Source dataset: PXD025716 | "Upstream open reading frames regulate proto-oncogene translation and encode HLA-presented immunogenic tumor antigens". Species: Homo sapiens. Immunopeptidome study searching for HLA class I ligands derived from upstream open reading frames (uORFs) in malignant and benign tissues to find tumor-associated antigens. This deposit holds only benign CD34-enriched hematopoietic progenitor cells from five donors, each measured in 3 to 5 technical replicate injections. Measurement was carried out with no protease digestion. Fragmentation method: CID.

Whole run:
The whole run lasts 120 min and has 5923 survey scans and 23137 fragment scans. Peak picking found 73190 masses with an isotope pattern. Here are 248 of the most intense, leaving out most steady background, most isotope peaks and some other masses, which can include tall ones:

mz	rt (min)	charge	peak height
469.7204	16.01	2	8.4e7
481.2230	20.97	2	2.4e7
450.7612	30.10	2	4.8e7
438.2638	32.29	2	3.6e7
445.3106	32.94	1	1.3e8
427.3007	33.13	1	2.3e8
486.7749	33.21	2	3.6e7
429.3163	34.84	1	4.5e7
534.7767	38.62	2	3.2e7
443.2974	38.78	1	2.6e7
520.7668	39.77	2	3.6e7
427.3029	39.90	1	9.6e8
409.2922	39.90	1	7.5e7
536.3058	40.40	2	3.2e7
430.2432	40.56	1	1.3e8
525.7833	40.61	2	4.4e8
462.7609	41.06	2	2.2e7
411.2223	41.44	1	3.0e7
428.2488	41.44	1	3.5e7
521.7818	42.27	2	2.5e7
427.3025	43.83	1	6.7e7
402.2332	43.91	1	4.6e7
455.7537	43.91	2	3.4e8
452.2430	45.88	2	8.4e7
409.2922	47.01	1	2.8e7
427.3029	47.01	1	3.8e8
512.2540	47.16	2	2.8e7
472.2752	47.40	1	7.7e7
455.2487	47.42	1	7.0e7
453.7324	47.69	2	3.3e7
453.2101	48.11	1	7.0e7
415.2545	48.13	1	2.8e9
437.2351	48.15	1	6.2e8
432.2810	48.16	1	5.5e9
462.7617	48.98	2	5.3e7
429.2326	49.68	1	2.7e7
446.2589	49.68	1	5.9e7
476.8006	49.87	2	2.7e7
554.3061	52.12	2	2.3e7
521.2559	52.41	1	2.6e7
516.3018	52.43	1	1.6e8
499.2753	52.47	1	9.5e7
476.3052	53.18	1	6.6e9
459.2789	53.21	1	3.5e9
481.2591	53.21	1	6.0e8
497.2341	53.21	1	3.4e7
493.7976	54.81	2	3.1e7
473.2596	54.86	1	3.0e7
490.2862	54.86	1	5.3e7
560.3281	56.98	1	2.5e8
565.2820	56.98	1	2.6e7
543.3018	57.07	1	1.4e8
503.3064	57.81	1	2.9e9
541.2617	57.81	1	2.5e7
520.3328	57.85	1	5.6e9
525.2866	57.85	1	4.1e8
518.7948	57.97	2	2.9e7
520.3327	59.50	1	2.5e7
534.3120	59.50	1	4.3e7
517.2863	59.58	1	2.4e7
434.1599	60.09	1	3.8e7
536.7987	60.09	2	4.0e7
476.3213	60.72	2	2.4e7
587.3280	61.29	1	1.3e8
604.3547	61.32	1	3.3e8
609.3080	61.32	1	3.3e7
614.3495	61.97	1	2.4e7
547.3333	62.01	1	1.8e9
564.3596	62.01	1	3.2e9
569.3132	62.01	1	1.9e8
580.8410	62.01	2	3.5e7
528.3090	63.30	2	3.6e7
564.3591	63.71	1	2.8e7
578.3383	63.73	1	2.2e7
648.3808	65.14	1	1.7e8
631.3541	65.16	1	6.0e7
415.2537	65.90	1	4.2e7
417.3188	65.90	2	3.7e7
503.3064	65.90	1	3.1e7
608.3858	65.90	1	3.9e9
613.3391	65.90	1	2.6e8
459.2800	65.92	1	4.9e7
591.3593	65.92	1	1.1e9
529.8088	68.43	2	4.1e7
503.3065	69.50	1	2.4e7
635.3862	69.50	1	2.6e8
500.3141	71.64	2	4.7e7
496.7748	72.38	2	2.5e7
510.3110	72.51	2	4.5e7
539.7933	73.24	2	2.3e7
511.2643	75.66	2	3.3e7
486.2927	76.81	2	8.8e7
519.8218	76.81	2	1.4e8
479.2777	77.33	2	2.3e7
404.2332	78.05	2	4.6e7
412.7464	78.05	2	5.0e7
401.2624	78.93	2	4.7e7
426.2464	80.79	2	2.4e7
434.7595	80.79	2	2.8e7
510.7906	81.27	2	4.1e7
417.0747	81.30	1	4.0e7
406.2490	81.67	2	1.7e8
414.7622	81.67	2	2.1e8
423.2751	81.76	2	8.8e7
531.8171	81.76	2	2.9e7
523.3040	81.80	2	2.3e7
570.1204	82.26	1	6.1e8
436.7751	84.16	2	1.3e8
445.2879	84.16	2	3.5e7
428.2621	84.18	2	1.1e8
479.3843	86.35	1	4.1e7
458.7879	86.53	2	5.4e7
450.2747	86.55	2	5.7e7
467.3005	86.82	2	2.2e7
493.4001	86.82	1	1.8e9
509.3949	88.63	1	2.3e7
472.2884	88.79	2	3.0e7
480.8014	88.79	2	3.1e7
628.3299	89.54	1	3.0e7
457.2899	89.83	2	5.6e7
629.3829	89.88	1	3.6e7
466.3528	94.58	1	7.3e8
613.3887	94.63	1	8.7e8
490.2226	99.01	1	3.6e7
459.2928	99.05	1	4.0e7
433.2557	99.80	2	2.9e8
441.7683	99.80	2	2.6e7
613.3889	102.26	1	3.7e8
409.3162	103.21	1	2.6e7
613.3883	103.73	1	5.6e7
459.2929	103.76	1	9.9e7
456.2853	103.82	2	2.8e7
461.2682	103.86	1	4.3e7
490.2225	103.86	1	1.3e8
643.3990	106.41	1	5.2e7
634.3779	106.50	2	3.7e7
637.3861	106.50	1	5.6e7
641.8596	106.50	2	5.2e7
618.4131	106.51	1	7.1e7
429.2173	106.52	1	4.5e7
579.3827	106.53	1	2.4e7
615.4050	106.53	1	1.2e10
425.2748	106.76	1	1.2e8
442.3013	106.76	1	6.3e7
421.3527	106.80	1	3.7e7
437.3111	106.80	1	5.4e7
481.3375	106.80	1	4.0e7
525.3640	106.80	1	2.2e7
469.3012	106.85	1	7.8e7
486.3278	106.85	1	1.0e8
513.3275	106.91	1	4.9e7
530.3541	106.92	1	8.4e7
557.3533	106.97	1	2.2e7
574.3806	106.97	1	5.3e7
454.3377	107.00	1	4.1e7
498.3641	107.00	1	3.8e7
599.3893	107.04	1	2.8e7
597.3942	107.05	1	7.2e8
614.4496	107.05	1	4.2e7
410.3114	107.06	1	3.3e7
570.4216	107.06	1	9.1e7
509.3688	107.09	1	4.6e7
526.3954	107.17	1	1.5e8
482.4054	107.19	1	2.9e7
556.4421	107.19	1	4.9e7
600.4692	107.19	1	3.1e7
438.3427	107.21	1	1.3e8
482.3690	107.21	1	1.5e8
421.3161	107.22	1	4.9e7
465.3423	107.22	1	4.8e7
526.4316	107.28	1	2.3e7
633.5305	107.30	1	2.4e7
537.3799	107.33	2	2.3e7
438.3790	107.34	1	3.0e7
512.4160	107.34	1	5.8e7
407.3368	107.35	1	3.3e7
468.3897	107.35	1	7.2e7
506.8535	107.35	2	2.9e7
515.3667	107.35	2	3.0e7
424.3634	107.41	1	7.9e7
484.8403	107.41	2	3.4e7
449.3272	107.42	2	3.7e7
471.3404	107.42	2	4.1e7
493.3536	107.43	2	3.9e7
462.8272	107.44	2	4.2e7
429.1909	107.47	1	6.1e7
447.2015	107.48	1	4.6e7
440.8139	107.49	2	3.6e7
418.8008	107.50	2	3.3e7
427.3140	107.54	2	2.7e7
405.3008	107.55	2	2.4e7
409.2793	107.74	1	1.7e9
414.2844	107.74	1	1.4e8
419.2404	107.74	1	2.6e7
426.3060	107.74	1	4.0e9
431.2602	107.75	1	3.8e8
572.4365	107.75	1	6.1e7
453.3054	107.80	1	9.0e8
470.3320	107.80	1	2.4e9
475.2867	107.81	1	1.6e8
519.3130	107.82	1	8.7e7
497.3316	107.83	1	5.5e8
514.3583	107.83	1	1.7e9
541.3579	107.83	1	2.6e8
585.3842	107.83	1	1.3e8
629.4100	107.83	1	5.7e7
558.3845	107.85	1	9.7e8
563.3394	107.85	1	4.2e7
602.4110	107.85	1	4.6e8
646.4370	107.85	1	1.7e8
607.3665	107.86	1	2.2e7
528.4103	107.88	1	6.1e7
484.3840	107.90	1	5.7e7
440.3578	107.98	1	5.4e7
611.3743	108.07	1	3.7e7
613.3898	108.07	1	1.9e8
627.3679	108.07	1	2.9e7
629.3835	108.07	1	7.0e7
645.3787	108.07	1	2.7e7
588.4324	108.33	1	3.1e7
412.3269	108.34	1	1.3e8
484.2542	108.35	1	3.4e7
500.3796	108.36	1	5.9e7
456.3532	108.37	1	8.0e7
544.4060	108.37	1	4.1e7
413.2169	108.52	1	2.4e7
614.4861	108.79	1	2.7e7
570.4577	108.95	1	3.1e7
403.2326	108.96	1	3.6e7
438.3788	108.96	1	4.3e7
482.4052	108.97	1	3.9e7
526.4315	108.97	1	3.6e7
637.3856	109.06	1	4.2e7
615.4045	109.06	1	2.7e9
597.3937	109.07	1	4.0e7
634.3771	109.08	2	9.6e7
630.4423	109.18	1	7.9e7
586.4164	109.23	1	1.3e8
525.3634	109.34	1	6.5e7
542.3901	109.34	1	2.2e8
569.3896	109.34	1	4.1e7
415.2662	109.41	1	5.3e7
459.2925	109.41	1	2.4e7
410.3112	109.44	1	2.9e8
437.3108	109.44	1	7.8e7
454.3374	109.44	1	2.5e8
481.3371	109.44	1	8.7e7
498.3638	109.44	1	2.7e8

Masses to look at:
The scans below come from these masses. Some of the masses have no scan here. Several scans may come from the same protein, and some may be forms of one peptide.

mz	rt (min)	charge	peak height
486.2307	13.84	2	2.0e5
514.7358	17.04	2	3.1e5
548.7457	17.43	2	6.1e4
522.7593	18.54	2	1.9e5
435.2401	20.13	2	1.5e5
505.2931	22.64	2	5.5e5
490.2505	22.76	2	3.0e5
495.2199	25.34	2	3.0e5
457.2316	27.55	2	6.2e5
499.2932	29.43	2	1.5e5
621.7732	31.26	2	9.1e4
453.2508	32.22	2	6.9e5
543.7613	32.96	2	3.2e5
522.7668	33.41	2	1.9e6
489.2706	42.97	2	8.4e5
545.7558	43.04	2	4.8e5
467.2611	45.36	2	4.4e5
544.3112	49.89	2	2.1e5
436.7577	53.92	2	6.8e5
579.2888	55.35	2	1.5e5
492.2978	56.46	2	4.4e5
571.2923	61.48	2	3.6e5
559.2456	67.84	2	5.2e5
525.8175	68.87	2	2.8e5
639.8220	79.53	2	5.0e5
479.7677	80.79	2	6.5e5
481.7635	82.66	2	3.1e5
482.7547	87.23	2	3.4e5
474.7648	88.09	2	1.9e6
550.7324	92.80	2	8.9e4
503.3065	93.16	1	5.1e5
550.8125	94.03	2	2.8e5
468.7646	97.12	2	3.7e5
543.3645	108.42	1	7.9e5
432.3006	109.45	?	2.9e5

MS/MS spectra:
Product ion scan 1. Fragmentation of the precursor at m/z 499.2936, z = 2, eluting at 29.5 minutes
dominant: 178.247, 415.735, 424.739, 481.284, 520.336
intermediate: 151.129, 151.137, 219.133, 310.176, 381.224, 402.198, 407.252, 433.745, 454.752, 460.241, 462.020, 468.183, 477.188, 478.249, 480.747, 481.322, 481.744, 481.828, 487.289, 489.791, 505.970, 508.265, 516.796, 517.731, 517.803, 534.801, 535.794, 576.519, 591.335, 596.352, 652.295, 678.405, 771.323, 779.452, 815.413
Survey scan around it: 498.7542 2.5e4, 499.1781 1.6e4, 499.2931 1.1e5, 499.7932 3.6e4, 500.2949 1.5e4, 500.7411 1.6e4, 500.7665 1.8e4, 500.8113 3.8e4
Peak annotations:
| m/z | ion |
|---|---|
| 219.133 | y2 +SL |
| 478.249 | y5 +SAT |
| 591.335 | y6 +I |
| 407.252 | b3 +RHI |
| 520.336 | b4 +I |
| 678.405 | b6 +SA |
| 779.452 | b7 +T |
| 433.745 | b8^2 +S |
| 460.241 | y5-18 |
| 381.224 | b7-18^2 |
| 424.739 | b8-18^2 |
Proposed peptides:
1. RHIISATSL	confident, 99%

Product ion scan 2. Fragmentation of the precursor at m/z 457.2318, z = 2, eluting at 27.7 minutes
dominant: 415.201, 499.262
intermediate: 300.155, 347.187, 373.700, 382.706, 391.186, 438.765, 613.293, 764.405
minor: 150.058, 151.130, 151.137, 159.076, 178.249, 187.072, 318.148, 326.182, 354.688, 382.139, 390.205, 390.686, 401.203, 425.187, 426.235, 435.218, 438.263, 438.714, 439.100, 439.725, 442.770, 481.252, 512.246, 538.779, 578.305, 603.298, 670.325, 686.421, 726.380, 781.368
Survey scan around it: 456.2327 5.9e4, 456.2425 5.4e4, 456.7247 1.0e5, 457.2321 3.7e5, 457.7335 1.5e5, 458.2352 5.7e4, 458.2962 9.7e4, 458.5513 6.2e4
Peak annotations:
| m/z | ion |
|---|---|
| 150.058 | y1 +M |
| 318.148 | y3 +PA |
| 415.201 | y4 +P |
| 670.325 | y7 +GPT |
| 499.262 | b5 |
| 347.187 | b7^2 +PP |
| 764.405 | b8 +A |
| 382.706 | b8^2 |
| 481.252 | b5-18 |
| 578.305 | b6-18 |
| 373.700 | b8-18^2 |
Proposed peptides:
1. SRGPTPPAM	confident, 99%

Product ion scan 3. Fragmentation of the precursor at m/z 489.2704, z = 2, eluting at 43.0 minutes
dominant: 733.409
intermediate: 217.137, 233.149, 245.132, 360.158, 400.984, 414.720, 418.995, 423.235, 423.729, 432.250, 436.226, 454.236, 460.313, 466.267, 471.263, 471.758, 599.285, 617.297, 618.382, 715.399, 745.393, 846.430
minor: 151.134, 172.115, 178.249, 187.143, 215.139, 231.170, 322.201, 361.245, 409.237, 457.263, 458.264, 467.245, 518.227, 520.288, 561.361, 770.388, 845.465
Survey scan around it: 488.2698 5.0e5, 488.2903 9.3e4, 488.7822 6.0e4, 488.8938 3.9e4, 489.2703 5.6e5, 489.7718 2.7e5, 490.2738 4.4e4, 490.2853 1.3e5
Peak annotations:
| m/z | ion |
|---|---|
| 233.149 | y2 +TI |
| 361.245 | y3 +K |
| 460.313 | y4 +V |
| 561.361 | y5 +T |
| 618.382 | y6 +G |
| 733.409 | y7 +D |
| 245.132 | b2 +ML |
| 360.158 | b3 +D |
| 518.227 | b5 +GT |
| 617.297 | b6 +V |
| 745.393 | b7 +K |
| 215.139 | y2-18 |
| 715.399 | y7-18 |
| 599.285 | b6-18 |
| 414.720 | b8-18^2 |
| 217.137 | a2 |
Proposed peptides:
1. MLDGTVKTI	confident, 99%

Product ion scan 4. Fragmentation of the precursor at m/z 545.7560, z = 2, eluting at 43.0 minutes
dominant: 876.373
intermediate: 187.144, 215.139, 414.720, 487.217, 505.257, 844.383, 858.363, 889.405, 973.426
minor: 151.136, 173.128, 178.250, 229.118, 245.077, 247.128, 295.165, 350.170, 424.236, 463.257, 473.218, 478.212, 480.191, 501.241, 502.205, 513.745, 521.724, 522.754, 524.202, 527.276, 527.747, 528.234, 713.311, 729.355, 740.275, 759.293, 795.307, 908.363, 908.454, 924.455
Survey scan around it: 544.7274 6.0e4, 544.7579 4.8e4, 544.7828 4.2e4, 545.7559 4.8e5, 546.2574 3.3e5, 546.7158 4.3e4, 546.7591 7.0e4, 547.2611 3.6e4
Peak annotations:
| m/z | ion |
|---|---|
| 247.128 | y2 +EV |
| 713.311 | y6 |
| 876.373 | y7 +Y |
| 215.139 | b2 +TL |
| 729.355 | b6 |
| 844.383 | b7 +D |
| 973.426 | b8 +E |
| 487.217 | b8^2 |
| 229.118 | y2-18 |
| 858.363 | y7-18 |
| 478.212 | b8-18^2 |
| 187.144 | a2 |
| 245.077 | int. DE |
Proposed peptides:
1. TLYDHVDEV	confident, 99%

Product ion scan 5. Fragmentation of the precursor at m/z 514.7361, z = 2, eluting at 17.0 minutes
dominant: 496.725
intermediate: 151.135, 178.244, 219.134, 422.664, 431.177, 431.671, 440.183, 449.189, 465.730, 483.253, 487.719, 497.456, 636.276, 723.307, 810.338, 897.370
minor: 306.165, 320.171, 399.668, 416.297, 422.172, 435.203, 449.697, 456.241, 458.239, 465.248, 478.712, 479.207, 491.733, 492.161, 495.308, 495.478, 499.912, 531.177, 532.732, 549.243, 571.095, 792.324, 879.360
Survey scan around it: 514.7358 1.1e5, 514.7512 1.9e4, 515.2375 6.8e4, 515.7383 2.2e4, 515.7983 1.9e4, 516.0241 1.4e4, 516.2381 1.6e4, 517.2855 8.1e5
Peak annotations:
| m/z | ion |
|---|---|
| 219.134 | y2 +SL |
| 306.165 | y3 +S |
| 320.171 | b2 +YR |
| 549.243 | b4 +ND |
| 636.276 | b5 +S |
| 723.307 | b6 +S |
| 810.338 | b7 +S |
| 897.370 | b8 +S |
| 449.189 | b8^2 |
| 792.324 | b7-18 |
| 879.360 | b8-18 |
| 440.183 | b8-18^2 |
Proposed peptides:
1. YRNDSSSSL	confident, 99%

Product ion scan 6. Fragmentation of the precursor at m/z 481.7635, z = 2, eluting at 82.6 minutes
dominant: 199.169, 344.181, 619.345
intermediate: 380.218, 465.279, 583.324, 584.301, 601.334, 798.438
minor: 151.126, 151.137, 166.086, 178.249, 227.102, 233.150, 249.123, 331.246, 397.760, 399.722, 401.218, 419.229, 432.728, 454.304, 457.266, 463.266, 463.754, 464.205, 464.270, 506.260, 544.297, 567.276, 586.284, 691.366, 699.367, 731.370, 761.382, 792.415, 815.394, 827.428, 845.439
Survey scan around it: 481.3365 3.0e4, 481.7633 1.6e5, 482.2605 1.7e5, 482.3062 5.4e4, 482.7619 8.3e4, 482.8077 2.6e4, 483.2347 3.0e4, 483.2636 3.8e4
Peak annotations:
| m/z | ion |
|---|---|
| 344.181 | y3 +PDI |
| 457.266 | y4 +I |
| 544.297 | y5 +S |
| 419.229 | b4 |
| 506.260 | b5 +S |
| 619.345 | b6 +I |
| 401.218 | b4-18 |
| 601.334 | b6-18 |
Proposed peptides:
1. TIFGSIPDI	probable, 90%

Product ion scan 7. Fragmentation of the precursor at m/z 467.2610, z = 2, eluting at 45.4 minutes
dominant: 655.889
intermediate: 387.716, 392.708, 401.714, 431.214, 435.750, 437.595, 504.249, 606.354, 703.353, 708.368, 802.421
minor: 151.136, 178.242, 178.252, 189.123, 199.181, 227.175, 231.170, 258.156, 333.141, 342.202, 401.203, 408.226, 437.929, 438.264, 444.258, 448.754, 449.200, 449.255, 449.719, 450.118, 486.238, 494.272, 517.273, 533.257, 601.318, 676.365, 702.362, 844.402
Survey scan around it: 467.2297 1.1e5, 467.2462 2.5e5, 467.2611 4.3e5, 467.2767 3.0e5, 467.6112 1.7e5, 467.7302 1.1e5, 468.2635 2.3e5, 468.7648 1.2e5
Peak annotations:
| m/z | ion |
|---|---|
| 231.170 | y2 +VL |
| 676.365 | y6 |
| 258.156 | b2 +TR |
| 517.273 | b5 +TGT |
| 703.353 | b6 +W |
| 802.421 | b7 +V |
| 401.714 | b7^2 |
| 408.226 | y7-17^2 |
| 392.708 | b7-18^2 |
Proposed peptides:
1. TRTGTWVL	probable, 95%

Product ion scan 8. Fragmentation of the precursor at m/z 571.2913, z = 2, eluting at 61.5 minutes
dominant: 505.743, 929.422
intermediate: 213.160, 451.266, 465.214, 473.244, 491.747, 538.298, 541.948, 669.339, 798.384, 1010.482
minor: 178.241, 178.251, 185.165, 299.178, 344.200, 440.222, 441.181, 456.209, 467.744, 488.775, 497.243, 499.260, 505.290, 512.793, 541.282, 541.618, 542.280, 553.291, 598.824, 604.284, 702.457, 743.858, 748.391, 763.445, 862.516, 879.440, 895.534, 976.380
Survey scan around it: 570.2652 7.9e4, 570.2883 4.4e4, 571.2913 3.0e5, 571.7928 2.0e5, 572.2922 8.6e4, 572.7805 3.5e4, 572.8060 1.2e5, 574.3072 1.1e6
Peak annotations:
| m/z | ion |
|---|---|
| 451.266 | y3 +YRL |
| 538.298 | y4 +S |
| 669.339 | y5 +M |
| 798.384 | y6 +E |
| 929.422 | y7 +M |
| 465.214 | y7^2 |
| 213.160 | b2 +VL |
| 344.200 | b3 +M |
| 473.244 | b4 +E |
| 604.284 | b5 +M |
| 1010.482 | b8 +SYR |
| 505.743 | b8^2 |
| 456.209 | y7-18^2 |
| 185.165 | a2 |
Proposed peptides:
1. VLMEMSYRL	confident, 99%

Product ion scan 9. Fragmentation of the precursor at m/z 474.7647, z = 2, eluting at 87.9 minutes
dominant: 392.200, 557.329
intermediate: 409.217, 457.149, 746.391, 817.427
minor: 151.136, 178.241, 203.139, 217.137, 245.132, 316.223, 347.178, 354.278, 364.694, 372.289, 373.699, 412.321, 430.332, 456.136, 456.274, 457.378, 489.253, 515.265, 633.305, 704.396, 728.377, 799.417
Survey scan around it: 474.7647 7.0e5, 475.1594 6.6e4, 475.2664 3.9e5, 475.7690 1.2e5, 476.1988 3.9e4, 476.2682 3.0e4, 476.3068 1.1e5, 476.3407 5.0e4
Peak annotations:
| m/z | ion |
|---|---|
| 203.139 | y2 +AL |
| 316.223 | y3 +I |
| 557.329 | y6 +PGS |
| 704.396 | y7 +F |
| 245.132 | b2 +ML |
| 392.200 | b3 +F |
| 489.253 | b4 +P |
| 633.305 | b6 +GS |
| 746.391 | b7 +I |
| 817.427 | b8 +A |
| 728.377 | b7-18 |
| 799.417 | b8-18 |
| 217.137 | a2 |
Proposed peptides:
1. MLFPGSIAL	confident, 99%

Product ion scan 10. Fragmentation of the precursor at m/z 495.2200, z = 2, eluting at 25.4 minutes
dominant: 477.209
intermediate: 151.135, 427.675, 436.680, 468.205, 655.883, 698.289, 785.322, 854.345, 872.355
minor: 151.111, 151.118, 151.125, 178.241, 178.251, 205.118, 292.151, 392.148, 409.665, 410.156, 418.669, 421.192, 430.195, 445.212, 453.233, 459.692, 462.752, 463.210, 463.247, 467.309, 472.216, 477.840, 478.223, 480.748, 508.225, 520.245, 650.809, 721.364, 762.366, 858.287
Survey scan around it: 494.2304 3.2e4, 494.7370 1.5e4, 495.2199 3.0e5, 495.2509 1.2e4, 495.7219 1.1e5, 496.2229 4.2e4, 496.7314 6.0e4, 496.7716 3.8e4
Peak annotations:
| m/z | ion |
|---|---|
| 205.118 | y2 +SV |
| 292.151 | y3 +S |
| 421.192 | y4 +E |
| 508.225 | y5 +S |
| 698.289 | b6 |
| 785.322 | b7 +S |
| 872.355 | b8 +S |
| 436.680 | b8^2 |
| 854.345 | b8-18 |
| 427.675 | b8-18^2 |
Proposed peptides:
1. GHWTSESSV	confident, 99%

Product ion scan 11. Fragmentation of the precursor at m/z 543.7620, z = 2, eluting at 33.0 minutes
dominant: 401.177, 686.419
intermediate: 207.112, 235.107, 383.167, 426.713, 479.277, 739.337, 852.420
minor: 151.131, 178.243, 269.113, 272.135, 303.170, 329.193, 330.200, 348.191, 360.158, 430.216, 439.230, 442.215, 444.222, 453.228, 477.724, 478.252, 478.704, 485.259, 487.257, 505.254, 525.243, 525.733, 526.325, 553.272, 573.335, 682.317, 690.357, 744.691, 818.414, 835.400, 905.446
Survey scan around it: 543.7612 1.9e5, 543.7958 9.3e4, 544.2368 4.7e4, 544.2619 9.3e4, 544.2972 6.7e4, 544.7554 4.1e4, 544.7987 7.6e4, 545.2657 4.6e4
Peak annotations:
| m/z | ion |
|---|---|
| 269.113 | y2 +SY |
| 553.272 | y4 +RQ |
| 682.317 | y5 +E |
| 739.337 | y6 +G |
| 852.420 | y7 +L |
| 426.713 | y7^2 |
| 235.107 | b2 +YA |
| 348.191 | b3 +L |
| 690.357 | b6 +GER |
| 818.414 | b7 +Q |
| 905.446 | b8 +S |
| 453.228 | b8^2 |
| 835.400 | y7-17 |
| 444.222 | b8-18^2 |
| 207.112 | a2 |
Proposed peptides:
1. YALGERQSY	confident, 99%

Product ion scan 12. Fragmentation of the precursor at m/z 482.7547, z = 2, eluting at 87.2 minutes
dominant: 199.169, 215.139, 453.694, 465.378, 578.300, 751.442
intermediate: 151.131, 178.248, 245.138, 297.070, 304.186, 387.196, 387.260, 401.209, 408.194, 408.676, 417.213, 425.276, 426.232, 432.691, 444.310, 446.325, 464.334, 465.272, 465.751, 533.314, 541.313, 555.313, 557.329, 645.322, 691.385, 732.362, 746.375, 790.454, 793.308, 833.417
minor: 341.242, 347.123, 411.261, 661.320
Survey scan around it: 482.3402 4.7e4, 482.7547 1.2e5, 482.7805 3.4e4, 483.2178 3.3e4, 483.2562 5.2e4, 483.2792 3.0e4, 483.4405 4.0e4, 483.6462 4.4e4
Peak annotations:
| m/z | ion |
|---|---|
| 304.186 | y3 +ATL |
| 401.209 | b4 |
| 661.320 | b6 +M[+15.9949]I |
| 732.362 | b7 +A |
| 833.417 | b8 +T |
| 215.139 | y2-18 |
| 746.375 | y7-18 |
Proposed peptides:
1. SLAEM[+15.9949]IATL	probable, 90%

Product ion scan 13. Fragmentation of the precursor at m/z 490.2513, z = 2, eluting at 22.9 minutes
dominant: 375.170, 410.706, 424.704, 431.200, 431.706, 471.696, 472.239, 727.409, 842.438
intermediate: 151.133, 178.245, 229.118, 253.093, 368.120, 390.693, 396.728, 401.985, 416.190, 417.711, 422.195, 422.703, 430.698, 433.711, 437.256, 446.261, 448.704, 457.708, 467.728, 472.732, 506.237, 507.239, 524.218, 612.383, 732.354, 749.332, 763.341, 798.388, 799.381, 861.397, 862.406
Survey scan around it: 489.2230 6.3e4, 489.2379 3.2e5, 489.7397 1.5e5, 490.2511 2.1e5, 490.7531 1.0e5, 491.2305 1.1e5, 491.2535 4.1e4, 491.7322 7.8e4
Peak annotations:
| m/z | ion |
|---|---|
| 612.383 | y5 |
| 727.409 | y6 +D |
| 842.438 | y7 +D |
| 253.093 | b2 +HD |
| 368.120 | b3 +D |
| 524.218 | b4 +R |
| 749.332 | b6 +PQ |
| 375.170 | b6^2 |
| 424.704 | b7^2 +V |
| 416.190 | b7-17^2 |
Proposed peptides:
1. HDDRPQVL	confident, 99%

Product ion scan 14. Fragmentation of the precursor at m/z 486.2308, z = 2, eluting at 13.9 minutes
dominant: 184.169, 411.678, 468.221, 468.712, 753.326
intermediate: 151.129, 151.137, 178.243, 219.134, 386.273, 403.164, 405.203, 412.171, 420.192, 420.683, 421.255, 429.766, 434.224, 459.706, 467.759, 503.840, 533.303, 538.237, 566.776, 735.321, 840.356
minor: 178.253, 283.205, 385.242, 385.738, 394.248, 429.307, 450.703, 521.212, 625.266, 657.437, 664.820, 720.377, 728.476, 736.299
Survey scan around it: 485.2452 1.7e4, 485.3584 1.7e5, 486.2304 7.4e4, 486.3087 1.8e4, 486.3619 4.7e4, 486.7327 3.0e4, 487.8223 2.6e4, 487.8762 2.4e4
Peak annotations:
| m/z | ion |
|---|---|
| 219.134 | y2 +SL |
| 434.224 | y4 +SQ |
| 538.237 | b5 |
| 625.266 | b6 +S |
| 753.326 | b7 +Q |
| 840.356 | b8 +S |
| 420.683 | b8^2 |
| 521.212 | b5-17 |
| 735.321 | b7-18 |
| 736.299 | b7-17 |
| 411.678 | b8-18^2 |
| 412.171 | b8-17^2 |
Proposed peptides:
1. QHSNASQSL	likely, 75%

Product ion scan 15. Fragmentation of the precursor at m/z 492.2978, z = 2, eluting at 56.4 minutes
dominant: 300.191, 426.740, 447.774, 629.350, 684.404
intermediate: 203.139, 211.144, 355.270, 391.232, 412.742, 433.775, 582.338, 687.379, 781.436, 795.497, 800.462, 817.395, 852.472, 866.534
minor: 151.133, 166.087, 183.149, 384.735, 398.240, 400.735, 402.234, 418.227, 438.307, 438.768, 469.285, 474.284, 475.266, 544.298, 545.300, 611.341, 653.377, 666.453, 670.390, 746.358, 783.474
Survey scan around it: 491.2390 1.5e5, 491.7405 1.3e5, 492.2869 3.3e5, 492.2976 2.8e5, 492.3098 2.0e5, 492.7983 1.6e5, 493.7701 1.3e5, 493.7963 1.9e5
Peak annotations:
| m/z | ion |
|---|---|
| 203.139 | y2 +LA |
| 300.191 | y3 +P |
| 670.390 | y6 +RDV |
| 783.474 | y7 +L |
| 684.404 | b6 |
| 391.232 | b7^2 +P |
| 447.774 | b8^2 +L |
| 438.768 | b8-18^2 |
Proposed peptides:
1. SLLRDVPLA	confident, 99%
Likely co-fragmented peptide: KILPTLEAV (2+, m/z 492.31): b3 355.270, y6 629.350, b6 666.453, b7 795.497, b8 866.534

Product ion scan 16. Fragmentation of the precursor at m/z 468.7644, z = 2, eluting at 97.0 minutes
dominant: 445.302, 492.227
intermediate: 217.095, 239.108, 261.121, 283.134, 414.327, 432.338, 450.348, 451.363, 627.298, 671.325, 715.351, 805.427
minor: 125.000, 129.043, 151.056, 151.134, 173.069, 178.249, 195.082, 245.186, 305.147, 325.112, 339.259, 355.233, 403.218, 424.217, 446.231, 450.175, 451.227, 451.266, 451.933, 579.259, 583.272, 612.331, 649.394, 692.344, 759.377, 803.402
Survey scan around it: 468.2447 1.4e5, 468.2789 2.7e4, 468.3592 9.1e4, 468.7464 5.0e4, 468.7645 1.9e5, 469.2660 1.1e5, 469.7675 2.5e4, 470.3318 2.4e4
Peak annotations:
| m/z | ion |
|---|---|
| 245.186 | y2 +LL |
| 445.302 | y4 +SI |
| 649.394 | y6 +GF |
| 492.227 | b5 |
| 579.259 | b6 +S |
| 692.344 | b7 +I |
| 805.427 | b8 +L |
Proposed peptides:
1. GVMGFSILL	possible, 60%
2. MFVNSLLL	unlikely, 20%
3. MVGGFSILL	unlikely, 15%
Different peptides fit this precursor.

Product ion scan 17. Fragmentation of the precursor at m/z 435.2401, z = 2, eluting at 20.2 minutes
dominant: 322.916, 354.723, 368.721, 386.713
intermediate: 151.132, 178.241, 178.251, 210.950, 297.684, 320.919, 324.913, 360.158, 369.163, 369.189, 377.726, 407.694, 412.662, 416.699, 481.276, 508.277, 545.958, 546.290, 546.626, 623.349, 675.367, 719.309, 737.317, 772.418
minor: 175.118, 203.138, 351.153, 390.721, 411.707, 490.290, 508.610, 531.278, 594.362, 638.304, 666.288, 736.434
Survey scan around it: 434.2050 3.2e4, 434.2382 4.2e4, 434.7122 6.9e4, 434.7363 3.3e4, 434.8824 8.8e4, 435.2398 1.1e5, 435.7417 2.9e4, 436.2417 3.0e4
Peak annotations:
| m/z | ion |
|---|---|
| 675.367 | y7 |
| 772.418 | y8 +P |
| 386.713 | y8^2 |
| 481.276 | b5 |
| 623.349 | b7 +AA |
| 736.434 | b8 +I |
| 368.721 | b8^2 |
Proposed peptides:
1. PPSAKAAID	probable, 90%
2. PPNSVKLD	unlikely, 5%
Different peptides fit this precursor.

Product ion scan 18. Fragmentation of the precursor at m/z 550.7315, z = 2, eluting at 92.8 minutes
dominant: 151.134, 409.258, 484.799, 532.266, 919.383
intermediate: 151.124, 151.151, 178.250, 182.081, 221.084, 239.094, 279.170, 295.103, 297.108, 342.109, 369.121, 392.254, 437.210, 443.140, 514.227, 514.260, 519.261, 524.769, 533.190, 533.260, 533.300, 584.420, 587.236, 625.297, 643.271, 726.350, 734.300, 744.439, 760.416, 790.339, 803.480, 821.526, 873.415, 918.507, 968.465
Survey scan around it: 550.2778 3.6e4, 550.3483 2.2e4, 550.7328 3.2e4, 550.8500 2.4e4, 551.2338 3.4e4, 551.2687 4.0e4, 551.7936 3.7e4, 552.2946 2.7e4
Peak annotations:
| m/z | ion |
|---|---|
| 182.081 | y1 +Y |
| 587.236 | y4 +EFE |
| 734.300 | y5 +F |
| 514.227 | b5 |
| 643.271 | b6 +E |
| 790.339 | b7 +F |
| 919.383 | b8 +E |
Proposed peptides:
1. [-17.0265]-QPGTFEFEY	confident, 99%

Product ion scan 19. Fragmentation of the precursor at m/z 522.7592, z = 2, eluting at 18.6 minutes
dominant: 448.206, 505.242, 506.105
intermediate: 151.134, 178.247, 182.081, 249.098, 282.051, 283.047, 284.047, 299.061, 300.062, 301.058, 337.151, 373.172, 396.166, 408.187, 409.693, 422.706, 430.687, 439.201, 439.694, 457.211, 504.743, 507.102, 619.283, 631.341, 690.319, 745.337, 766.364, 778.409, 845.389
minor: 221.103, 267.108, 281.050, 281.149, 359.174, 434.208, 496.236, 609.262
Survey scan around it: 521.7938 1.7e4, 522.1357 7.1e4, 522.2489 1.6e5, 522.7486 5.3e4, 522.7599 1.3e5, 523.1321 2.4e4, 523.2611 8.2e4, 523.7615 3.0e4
Peak annotations:
| m/z | ion |
|---|---|
| 631.341 | y5 |
| 778.409 | y6 +F |
| 267.108 | b2 +EH |
| 457.211 | b7^2 |
| 249.098 | b2-18 |
| 396.166 | b3-18 |
| 766.364 | b6-18 |
| 448.206 | b7-18^2 |
Proposed peptides:
1. EHFKNQEL	probable, 90%

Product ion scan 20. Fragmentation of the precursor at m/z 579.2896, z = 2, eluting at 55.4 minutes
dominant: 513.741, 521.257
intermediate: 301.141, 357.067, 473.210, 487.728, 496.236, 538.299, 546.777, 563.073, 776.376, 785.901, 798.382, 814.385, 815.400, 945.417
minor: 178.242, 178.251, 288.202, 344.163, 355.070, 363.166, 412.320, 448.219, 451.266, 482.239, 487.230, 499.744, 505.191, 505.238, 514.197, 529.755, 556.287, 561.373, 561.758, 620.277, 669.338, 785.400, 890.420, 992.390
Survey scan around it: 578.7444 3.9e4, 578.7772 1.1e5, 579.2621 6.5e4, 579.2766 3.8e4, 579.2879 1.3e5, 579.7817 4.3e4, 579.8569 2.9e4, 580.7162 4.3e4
Against scan 8, this peptide measures about 16.00 Da heavier. Shared peaks include scan 8's y3, y4, y5 and y6. Moved by the same mass, divided by the ion's charge: that scan's b5 to 620.277, b8^2 to 513.741, y7 to 945.417, y7^2 to 473.210.
Peak annotations:
| m/z | ion |
|---|---|
| 288.202 | y2 +RL |
| 451.266 | y3 +Y |
| 538.299 | y4 +S |
| 669.338 | y5 +M |
| 798.382 | y6 +E |
| 945.417 | y7 +M[+15.9949] |
| 473.210 | y7^2 |
| 529.755 | y8^2 +L |
| 620.277 | b5 |
| 513.741 | b8^2 +SYR |
Proposed peptides:
1. VLM[+15.9949]EMSYRL	confident, 99%

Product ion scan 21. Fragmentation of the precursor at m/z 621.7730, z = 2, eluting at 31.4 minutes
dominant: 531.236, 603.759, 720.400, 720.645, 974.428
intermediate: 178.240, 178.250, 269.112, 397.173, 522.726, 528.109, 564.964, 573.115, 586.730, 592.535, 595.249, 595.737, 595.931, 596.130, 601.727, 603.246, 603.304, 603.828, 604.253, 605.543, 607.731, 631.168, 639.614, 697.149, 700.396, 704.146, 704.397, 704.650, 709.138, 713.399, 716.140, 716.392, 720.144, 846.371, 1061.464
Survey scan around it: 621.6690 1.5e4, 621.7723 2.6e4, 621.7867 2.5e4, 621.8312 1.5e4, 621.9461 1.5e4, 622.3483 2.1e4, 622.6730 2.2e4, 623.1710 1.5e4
Peak annotations:
| m/z | ion |
|---|---|
| 269.112 | y2 +SY |
| 397.173 | y3 +Q |
| 846.371 | b8 |
| 974.428 | b9 +Q |
| 1061.464 | b10 +S |
Proposed peptides:
1. QPSYGGQQQSY	probable, 90%

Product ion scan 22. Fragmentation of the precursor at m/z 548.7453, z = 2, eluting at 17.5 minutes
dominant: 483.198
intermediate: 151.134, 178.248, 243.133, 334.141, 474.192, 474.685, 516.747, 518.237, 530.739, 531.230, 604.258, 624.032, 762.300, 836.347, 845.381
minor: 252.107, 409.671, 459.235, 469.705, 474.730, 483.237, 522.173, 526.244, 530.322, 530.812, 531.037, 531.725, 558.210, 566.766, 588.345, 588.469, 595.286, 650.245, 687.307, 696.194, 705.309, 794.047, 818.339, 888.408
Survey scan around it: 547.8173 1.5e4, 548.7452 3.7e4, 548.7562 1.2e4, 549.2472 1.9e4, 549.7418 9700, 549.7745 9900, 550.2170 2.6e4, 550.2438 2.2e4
Peak annotations:
| m/z | ion |
|---|---|
| 845.381 | y7 |
| 252.107 | b2 +NH |
| 604.258 | b5 +SHQ |
| 705.309 | b6 +T |
| 836.347 | b7 +M |
| 483.198 | b8^2 +E |
| 243.133 | y2-18 |
| 818.339 | b7-18 |
| 409.671 | b7-18^2 |
| 474.192 | b8-18^2 |
| 474.685 | b8-17^2 |
Proposed peptides:
1. NHSHQTMEL	confident, 99%

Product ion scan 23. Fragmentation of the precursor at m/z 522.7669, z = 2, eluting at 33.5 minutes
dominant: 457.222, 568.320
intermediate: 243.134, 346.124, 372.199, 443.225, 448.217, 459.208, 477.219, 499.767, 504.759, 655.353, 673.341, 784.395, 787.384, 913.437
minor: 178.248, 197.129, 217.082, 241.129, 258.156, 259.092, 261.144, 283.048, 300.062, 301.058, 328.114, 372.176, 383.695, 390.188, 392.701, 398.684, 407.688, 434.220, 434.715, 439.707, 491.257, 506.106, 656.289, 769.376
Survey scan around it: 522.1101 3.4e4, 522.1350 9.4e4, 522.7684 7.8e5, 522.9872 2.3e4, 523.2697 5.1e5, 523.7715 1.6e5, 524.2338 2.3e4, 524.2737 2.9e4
Peak annotations:
| m/z | ion |
|---|---|
| 261.144 | y2 +EL |
| 390.188 | y3 +E |
| 477.219 | y4 +S |
| 673.341 | y6 +PV |
| 787.384 | y7 +N |
| 258.156 | b2 +TR |
| 372.199 | b3 +N |
| 568.320 | b5 +PV |
| 655.353 | b6 +S |
| 784.395 | b7 +E |
| 392.701 | b7^2 |
| 913.437 | b8 +E |
| 457.222 | b8^2 |
| 243.134 | y2-18 |
| 372.176 | y3-18 |
| 459.208 | y4-18 |
| 769.376 | y7-18 |
| 241.129 | b2-17 |
| 383.695 | b7-18^2 |
| 448.217 | b8-18^2 |
| 197.129 | int. PV |
| 217.082 | int. SE |
| 259.092 | int. EE |
| 328.114 | int. SEE-18 |
| 346.124 | int. SEE |
Proposed peptides:
1. TRNPVSEEL	probable, 90%

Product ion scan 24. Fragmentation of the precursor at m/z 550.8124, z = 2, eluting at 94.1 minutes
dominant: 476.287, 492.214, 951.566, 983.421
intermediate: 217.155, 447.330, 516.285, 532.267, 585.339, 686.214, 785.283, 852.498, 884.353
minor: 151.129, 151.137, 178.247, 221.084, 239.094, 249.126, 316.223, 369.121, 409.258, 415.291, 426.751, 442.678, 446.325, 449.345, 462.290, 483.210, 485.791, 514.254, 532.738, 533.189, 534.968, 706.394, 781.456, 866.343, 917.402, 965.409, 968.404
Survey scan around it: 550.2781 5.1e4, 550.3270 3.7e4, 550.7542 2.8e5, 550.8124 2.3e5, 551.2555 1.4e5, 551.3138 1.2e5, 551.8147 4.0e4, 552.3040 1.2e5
Peak annotations:
| m/z | ion |
|---|---|
| 249.126 | y2 +VM |
| 516.285 | y5 +PVA |
| 585.339 | b5 |
| 781.456 | b7 +PV |
| 852.498 | b8 +A |
| 951.566 | b9 +V |
Proposed peptides:
1. NPLFIPVAVM	probable, 90%

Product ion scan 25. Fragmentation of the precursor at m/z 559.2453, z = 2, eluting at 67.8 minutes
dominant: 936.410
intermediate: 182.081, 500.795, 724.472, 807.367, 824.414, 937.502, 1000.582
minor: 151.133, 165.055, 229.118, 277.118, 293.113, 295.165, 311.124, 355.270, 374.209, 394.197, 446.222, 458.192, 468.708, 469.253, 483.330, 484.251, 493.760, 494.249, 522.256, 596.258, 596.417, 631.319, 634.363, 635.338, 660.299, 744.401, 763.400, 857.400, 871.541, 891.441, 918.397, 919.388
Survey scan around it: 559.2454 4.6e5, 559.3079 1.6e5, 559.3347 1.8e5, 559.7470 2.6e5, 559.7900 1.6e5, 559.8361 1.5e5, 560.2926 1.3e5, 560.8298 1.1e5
Against scan 18, the neutral mass is about 17.03 Da heavier. Shared peaks include scan 18's y1. Shifted by that mass: that scan's b6 to 660.299, b7 to 807.367, b8 to 936.410.
Peak annotations:
| m/z | ion |
|---|---|
| 182.081 | y1 +Y |
| 311.124 | y2 +E |
| 458.192 | y3 +F |
| 660.299 | b6 |
| 807.367 | b7 +F |
| 936.410 | b8 +E |
| 293.113 | y2-18 |
| 918.397 | b8-18 |
| 919.388 | b8-17 |
| 277.118 | int. FE |
Proposed peptides:
1. QPGTFEFEY	probable, 90%

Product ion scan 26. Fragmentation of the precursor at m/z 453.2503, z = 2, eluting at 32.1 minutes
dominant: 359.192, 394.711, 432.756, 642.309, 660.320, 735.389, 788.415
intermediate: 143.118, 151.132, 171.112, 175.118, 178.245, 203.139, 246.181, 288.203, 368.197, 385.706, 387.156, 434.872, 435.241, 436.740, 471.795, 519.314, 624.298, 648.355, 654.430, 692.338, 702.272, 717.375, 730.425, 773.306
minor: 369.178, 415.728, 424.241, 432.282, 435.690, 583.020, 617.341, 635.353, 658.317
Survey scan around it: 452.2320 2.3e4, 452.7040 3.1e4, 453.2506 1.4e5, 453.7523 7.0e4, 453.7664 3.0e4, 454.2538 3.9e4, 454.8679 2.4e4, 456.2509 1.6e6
Peak annotations:
| m/z | ion |
|---|---|
| 246.181 | y2 +KV |
| 432.282 | y4 +SV |
| 519.314 | y5 +S |
| 648.355 | y6 +E |
| 735.389 | y7 +S |
| 368.197 | y7^2 |
| 171.112 | b2 +GL |
| 660.320 | b7 |
| 788.415 | b8 +K |
| 394.711 | b8^2 |
| 717.375 | y7-18 |
| 359.192 | y7-18^2 |
| 369.178 | b4-18 |
| 642.309 | b7-18 |
| 385.706 | b8-18^2 |
| 143.118 | a2 |
Proposed peptides:
1. GLSESSVKV	confident, 99%

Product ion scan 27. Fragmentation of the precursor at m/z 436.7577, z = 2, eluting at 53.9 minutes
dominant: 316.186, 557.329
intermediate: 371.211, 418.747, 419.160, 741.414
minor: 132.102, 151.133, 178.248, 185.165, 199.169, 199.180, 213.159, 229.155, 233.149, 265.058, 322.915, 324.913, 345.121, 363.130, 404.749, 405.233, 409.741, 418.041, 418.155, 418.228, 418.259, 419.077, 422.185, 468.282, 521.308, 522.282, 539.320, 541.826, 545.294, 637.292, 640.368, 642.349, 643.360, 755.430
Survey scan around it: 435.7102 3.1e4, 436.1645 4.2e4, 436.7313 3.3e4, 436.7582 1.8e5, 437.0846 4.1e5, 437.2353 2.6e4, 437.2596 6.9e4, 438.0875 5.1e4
Peak annotations:
| m/z | ion |
|---|---|
| 132.102 | y1 +L |
| 229.155 | y2 +P |
| 316.186 | y3 +S |
| 545.294 | y6 +GTA |
| 557.329 | b6 |
| 741.414 | b8 +SP |
| 640.368 | y7-18 |
| 468.282 | b5-18 |
| 539.320 | b6-18 |
Proposed peptides:
1. TLLGTASPL	possible, 60%
2. TLLPNTTL	unlikely, 30%
Different peptides fit this precursor.

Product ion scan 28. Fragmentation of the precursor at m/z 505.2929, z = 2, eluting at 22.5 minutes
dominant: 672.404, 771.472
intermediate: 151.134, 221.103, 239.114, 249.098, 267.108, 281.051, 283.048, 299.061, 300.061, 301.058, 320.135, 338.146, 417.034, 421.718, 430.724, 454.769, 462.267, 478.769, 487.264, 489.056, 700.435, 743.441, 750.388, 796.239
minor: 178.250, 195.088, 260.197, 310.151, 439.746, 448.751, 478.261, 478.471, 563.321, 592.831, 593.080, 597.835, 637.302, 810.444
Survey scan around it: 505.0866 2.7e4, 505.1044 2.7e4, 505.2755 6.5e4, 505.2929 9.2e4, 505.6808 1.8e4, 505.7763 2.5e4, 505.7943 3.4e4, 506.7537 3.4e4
Peak annotations:
| m/z | ion |
|---|---|
| 260.197 | y2 +KL |
| 700.435 | y6 |
| 771.472 | y7 +A |
| 454.769 | y8^2 +H |
| 239.114 | b2 +TH |
| 310.151 | b3 +A |
| 637.302 | b6 +AQQ |
| 750.388 | b7 +L |
| 439.746 | b8^2 +K |
| 221.103 | b2-18 |
Proposed peptides:
1. THAAQQLKL	confident, 99%

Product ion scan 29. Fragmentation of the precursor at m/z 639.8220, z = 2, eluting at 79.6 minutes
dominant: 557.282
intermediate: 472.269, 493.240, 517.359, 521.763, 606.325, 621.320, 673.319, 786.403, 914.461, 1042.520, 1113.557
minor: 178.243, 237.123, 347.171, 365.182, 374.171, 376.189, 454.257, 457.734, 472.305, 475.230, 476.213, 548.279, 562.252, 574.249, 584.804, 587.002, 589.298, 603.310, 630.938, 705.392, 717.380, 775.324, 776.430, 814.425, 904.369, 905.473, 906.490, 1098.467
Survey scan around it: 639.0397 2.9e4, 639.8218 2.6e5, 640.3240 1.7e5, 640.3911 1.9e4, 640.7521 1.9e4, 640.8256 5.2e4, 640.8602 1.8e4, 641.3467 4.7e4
Peak annotations:
| m/z | ion |
|---|---|
| 237.123 | y2 +AF |
| 365.182 | y3 +Q |
| 493.240 | y4 +Q |
| 606.325 | y5 +L |
| 705.392 | y6 +V |
| 776.430 | y7 +A |
| 905.473 | y8 +E |
| 374.171 | b3 +FPE |
| 574.249 | b5 +EA |
| 673.319 | b6 +V |
| 786.403 | b7 +L |
| 914.461 | b8 +Q |
| 1042.520 | b9 +Q |
| 1113.557 | b10 +A |
| 347.171 | y3-18 |
| 475.230 | y4-18 |
| 476.213 | y4-17 |
| 589.298 | y5-17 |
Proposed peptides:
1. FPEEAVLQQAF	confident, 98%

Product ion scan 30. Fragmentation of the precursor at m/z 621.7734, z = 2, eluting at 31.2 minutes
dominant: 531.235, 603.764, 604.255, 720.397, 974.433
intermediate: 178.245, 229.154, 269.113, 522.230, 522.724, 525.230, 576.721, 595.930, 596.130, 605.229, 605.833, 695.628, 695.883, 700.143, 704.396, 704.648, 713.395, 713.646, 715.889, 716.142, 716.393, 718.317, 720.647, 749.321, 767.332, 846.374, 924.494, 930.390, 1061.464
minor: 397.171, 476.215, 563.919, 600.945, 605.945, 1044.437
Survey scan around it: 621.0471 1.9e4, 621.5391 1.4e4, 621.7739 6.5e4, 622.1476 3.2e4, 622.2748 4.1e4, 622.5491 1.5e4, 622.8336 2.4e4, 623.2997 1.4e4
Same precursor as scan 21 and at about the same time. The peaks in common include that scan's b8, b9, b10, y2 and y3.
Peak annotations:
| m/z | ion |
|---|---|
| 269.113 | y2 +SY |
| 397.171 | y3 +Q |
| 525.230 | y4 +Q |
| 767.332 | y7 +GGQ |
| 930.390 | y8 +Y |
| 476.215 | b4 |
| 718.317 | b7 +GGQ |
| 846.374 | b8 +Q |
| 974.433 | b9 +Q |
| 1061.464 | b10 +S |
| 749.321 | y7-18 |
| 1044.437 | b10-17 |
Proposed peptides:
1. QPSYGGQQQSY	confident, 99%

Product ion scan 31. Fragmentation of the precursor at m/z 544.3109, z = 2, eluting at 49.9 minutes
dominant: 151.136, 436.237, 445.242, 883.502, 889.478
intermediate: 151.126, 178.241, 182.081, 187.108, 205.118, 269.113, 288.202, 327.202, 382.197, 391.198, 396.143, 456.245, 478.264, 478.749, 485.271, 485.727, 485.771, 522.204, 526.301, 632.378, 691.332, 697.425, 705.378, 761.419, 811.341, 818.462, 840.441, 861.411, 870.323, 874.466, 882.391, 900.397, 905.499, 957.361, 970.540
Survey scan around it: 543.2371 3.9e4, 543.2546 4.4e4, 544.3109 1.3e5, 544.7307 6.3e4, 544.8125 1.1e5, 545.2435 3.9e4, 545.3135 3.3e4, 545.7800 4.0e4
Peak annotations:
| m/z | ion |
|---|---|
| 205.118 | y2 +SV |
| 391.198 | y3 +W |
| 632.378 | y5 +KI |
| 761.419 | y6 +E |
| 889.478 | y7 +Q |
| 445.242 | y7^2 |
| 327.202 | b3 +VVQ |
| 456.245 | b4 +E |
| 697.425 | b6 +KI |
| 883.502 | b7 +W |
| 970.540 | b8 +S |
| 485.771 | b8^2 |
| 187.108 | y2-18 |
| 436.237 | y7-18^2 |
| 485.271 | int. VQEK |
Proposed peptides:
1. VVQEKIWSV	confident, 99%

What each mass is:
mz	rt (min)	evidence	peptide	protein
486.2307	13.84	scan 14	QHSNASQSL (uncertain)	PPP6R1, if the peptide is right
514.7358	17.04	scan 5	YRNDSSSSL	MEX3C (or a close relative)
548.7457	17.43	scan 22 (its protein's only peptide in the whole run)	NHSHQTMEL	RNF19A (rests on one peptide)
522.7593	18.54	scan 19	EHFKNQEL	IPO5
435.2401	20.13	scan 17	PPSAKAAID	FUS (or a close relative)
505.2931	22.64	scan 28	THAAQQLKL	INTS14
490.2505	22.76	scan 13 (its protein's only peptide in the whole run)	HDDRPQVL	CUL7 (rests on one peptide)
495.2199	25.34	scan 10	GHWTSESSV	FGA
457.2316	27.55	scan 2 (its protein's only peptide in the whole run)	SRGPTPPAM	MAP7D1 (rests on one peptide)
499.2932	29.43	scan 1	RHIISATSL	PRRC2B
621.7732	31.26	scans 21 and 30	QPSYGGQQQSY	FUS
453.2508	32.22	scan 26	GLSESSVKV	ARMC8
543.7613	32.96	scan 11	YALGERQSY	LTA4H
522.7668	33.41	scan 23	TRNPVSEEL	RFWD3
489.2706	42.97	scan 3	MLDGTVKTI	TLN1
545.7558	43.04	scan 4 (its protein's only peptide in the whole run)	TLYDHVDEV	CSTF1 (rests on one peptide)
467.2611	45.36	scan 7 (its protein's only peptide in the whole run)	TRTGTWVL	FMO4 (rests on one peptide)
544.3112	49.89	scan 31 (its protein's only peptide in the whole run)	VVQEKIWSV	MAMDC2 (rests on one peptide)
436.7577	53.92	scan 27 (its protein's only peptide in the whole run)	TLLGTASPL (uncertain)	NTNG1, if the peptide is right (rests on one peptide)
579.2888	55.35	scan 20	VLM[+15.9949]EMSYRL	RFWD3
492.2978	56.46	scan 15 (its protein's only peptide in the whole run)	SLLRDVPLA	MID1IP1 (rests on one peptide)
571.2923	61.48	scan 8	VLMEMSYRL	RFWD3
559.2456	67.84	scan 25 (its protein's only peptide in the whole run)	QPGTFEFEY	PSPC1 (rests on one peptide)
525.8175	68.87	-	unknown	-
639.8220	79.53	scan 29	FPEEAVLQQAF	PPP6R1
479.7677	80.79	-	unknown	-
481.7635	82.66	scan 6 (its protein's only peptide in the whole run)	TIFGSIPDI	ECT2 (rests on one peptide)
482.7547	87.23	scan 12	SLAEM[+15.9949]IATL	KIDINS220
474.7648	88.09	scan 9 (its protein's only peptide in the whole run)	MLFPGSIAL	MAPRE1 (rests on one peptide)
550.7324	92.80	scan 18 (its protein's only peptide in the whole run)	[-17.0265]-QPGTFEFEY	PSPC1 (rests on one peptide)
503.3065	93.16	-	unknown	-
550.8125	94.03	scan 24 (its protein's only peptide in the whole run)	NPLFIPVAVM	SELL (rests on one peptide)
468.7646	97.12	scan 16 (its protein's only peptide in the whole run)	GVMGFSILL (uncertain)	TMEM163, if the peptide is right (rests on one peptide)
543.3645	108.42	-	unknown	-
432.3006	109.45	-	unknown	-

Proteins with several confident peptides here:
- Scans 8, 20 and 23: 2 peptides of E3 ubiquitin-protein ligase RFWD3 (RFWD3, Q6PCD5). These scans cover residues 200-208 and 666-674 of its 774 residues.
- Scans 17, 21 and 30: 2 peptides of RNA-binding protein FUS (FUS, P35637). These scans cover residues 133-143 and 344-352 of its 526 residues. 1 of the peptides could also come from a close relative.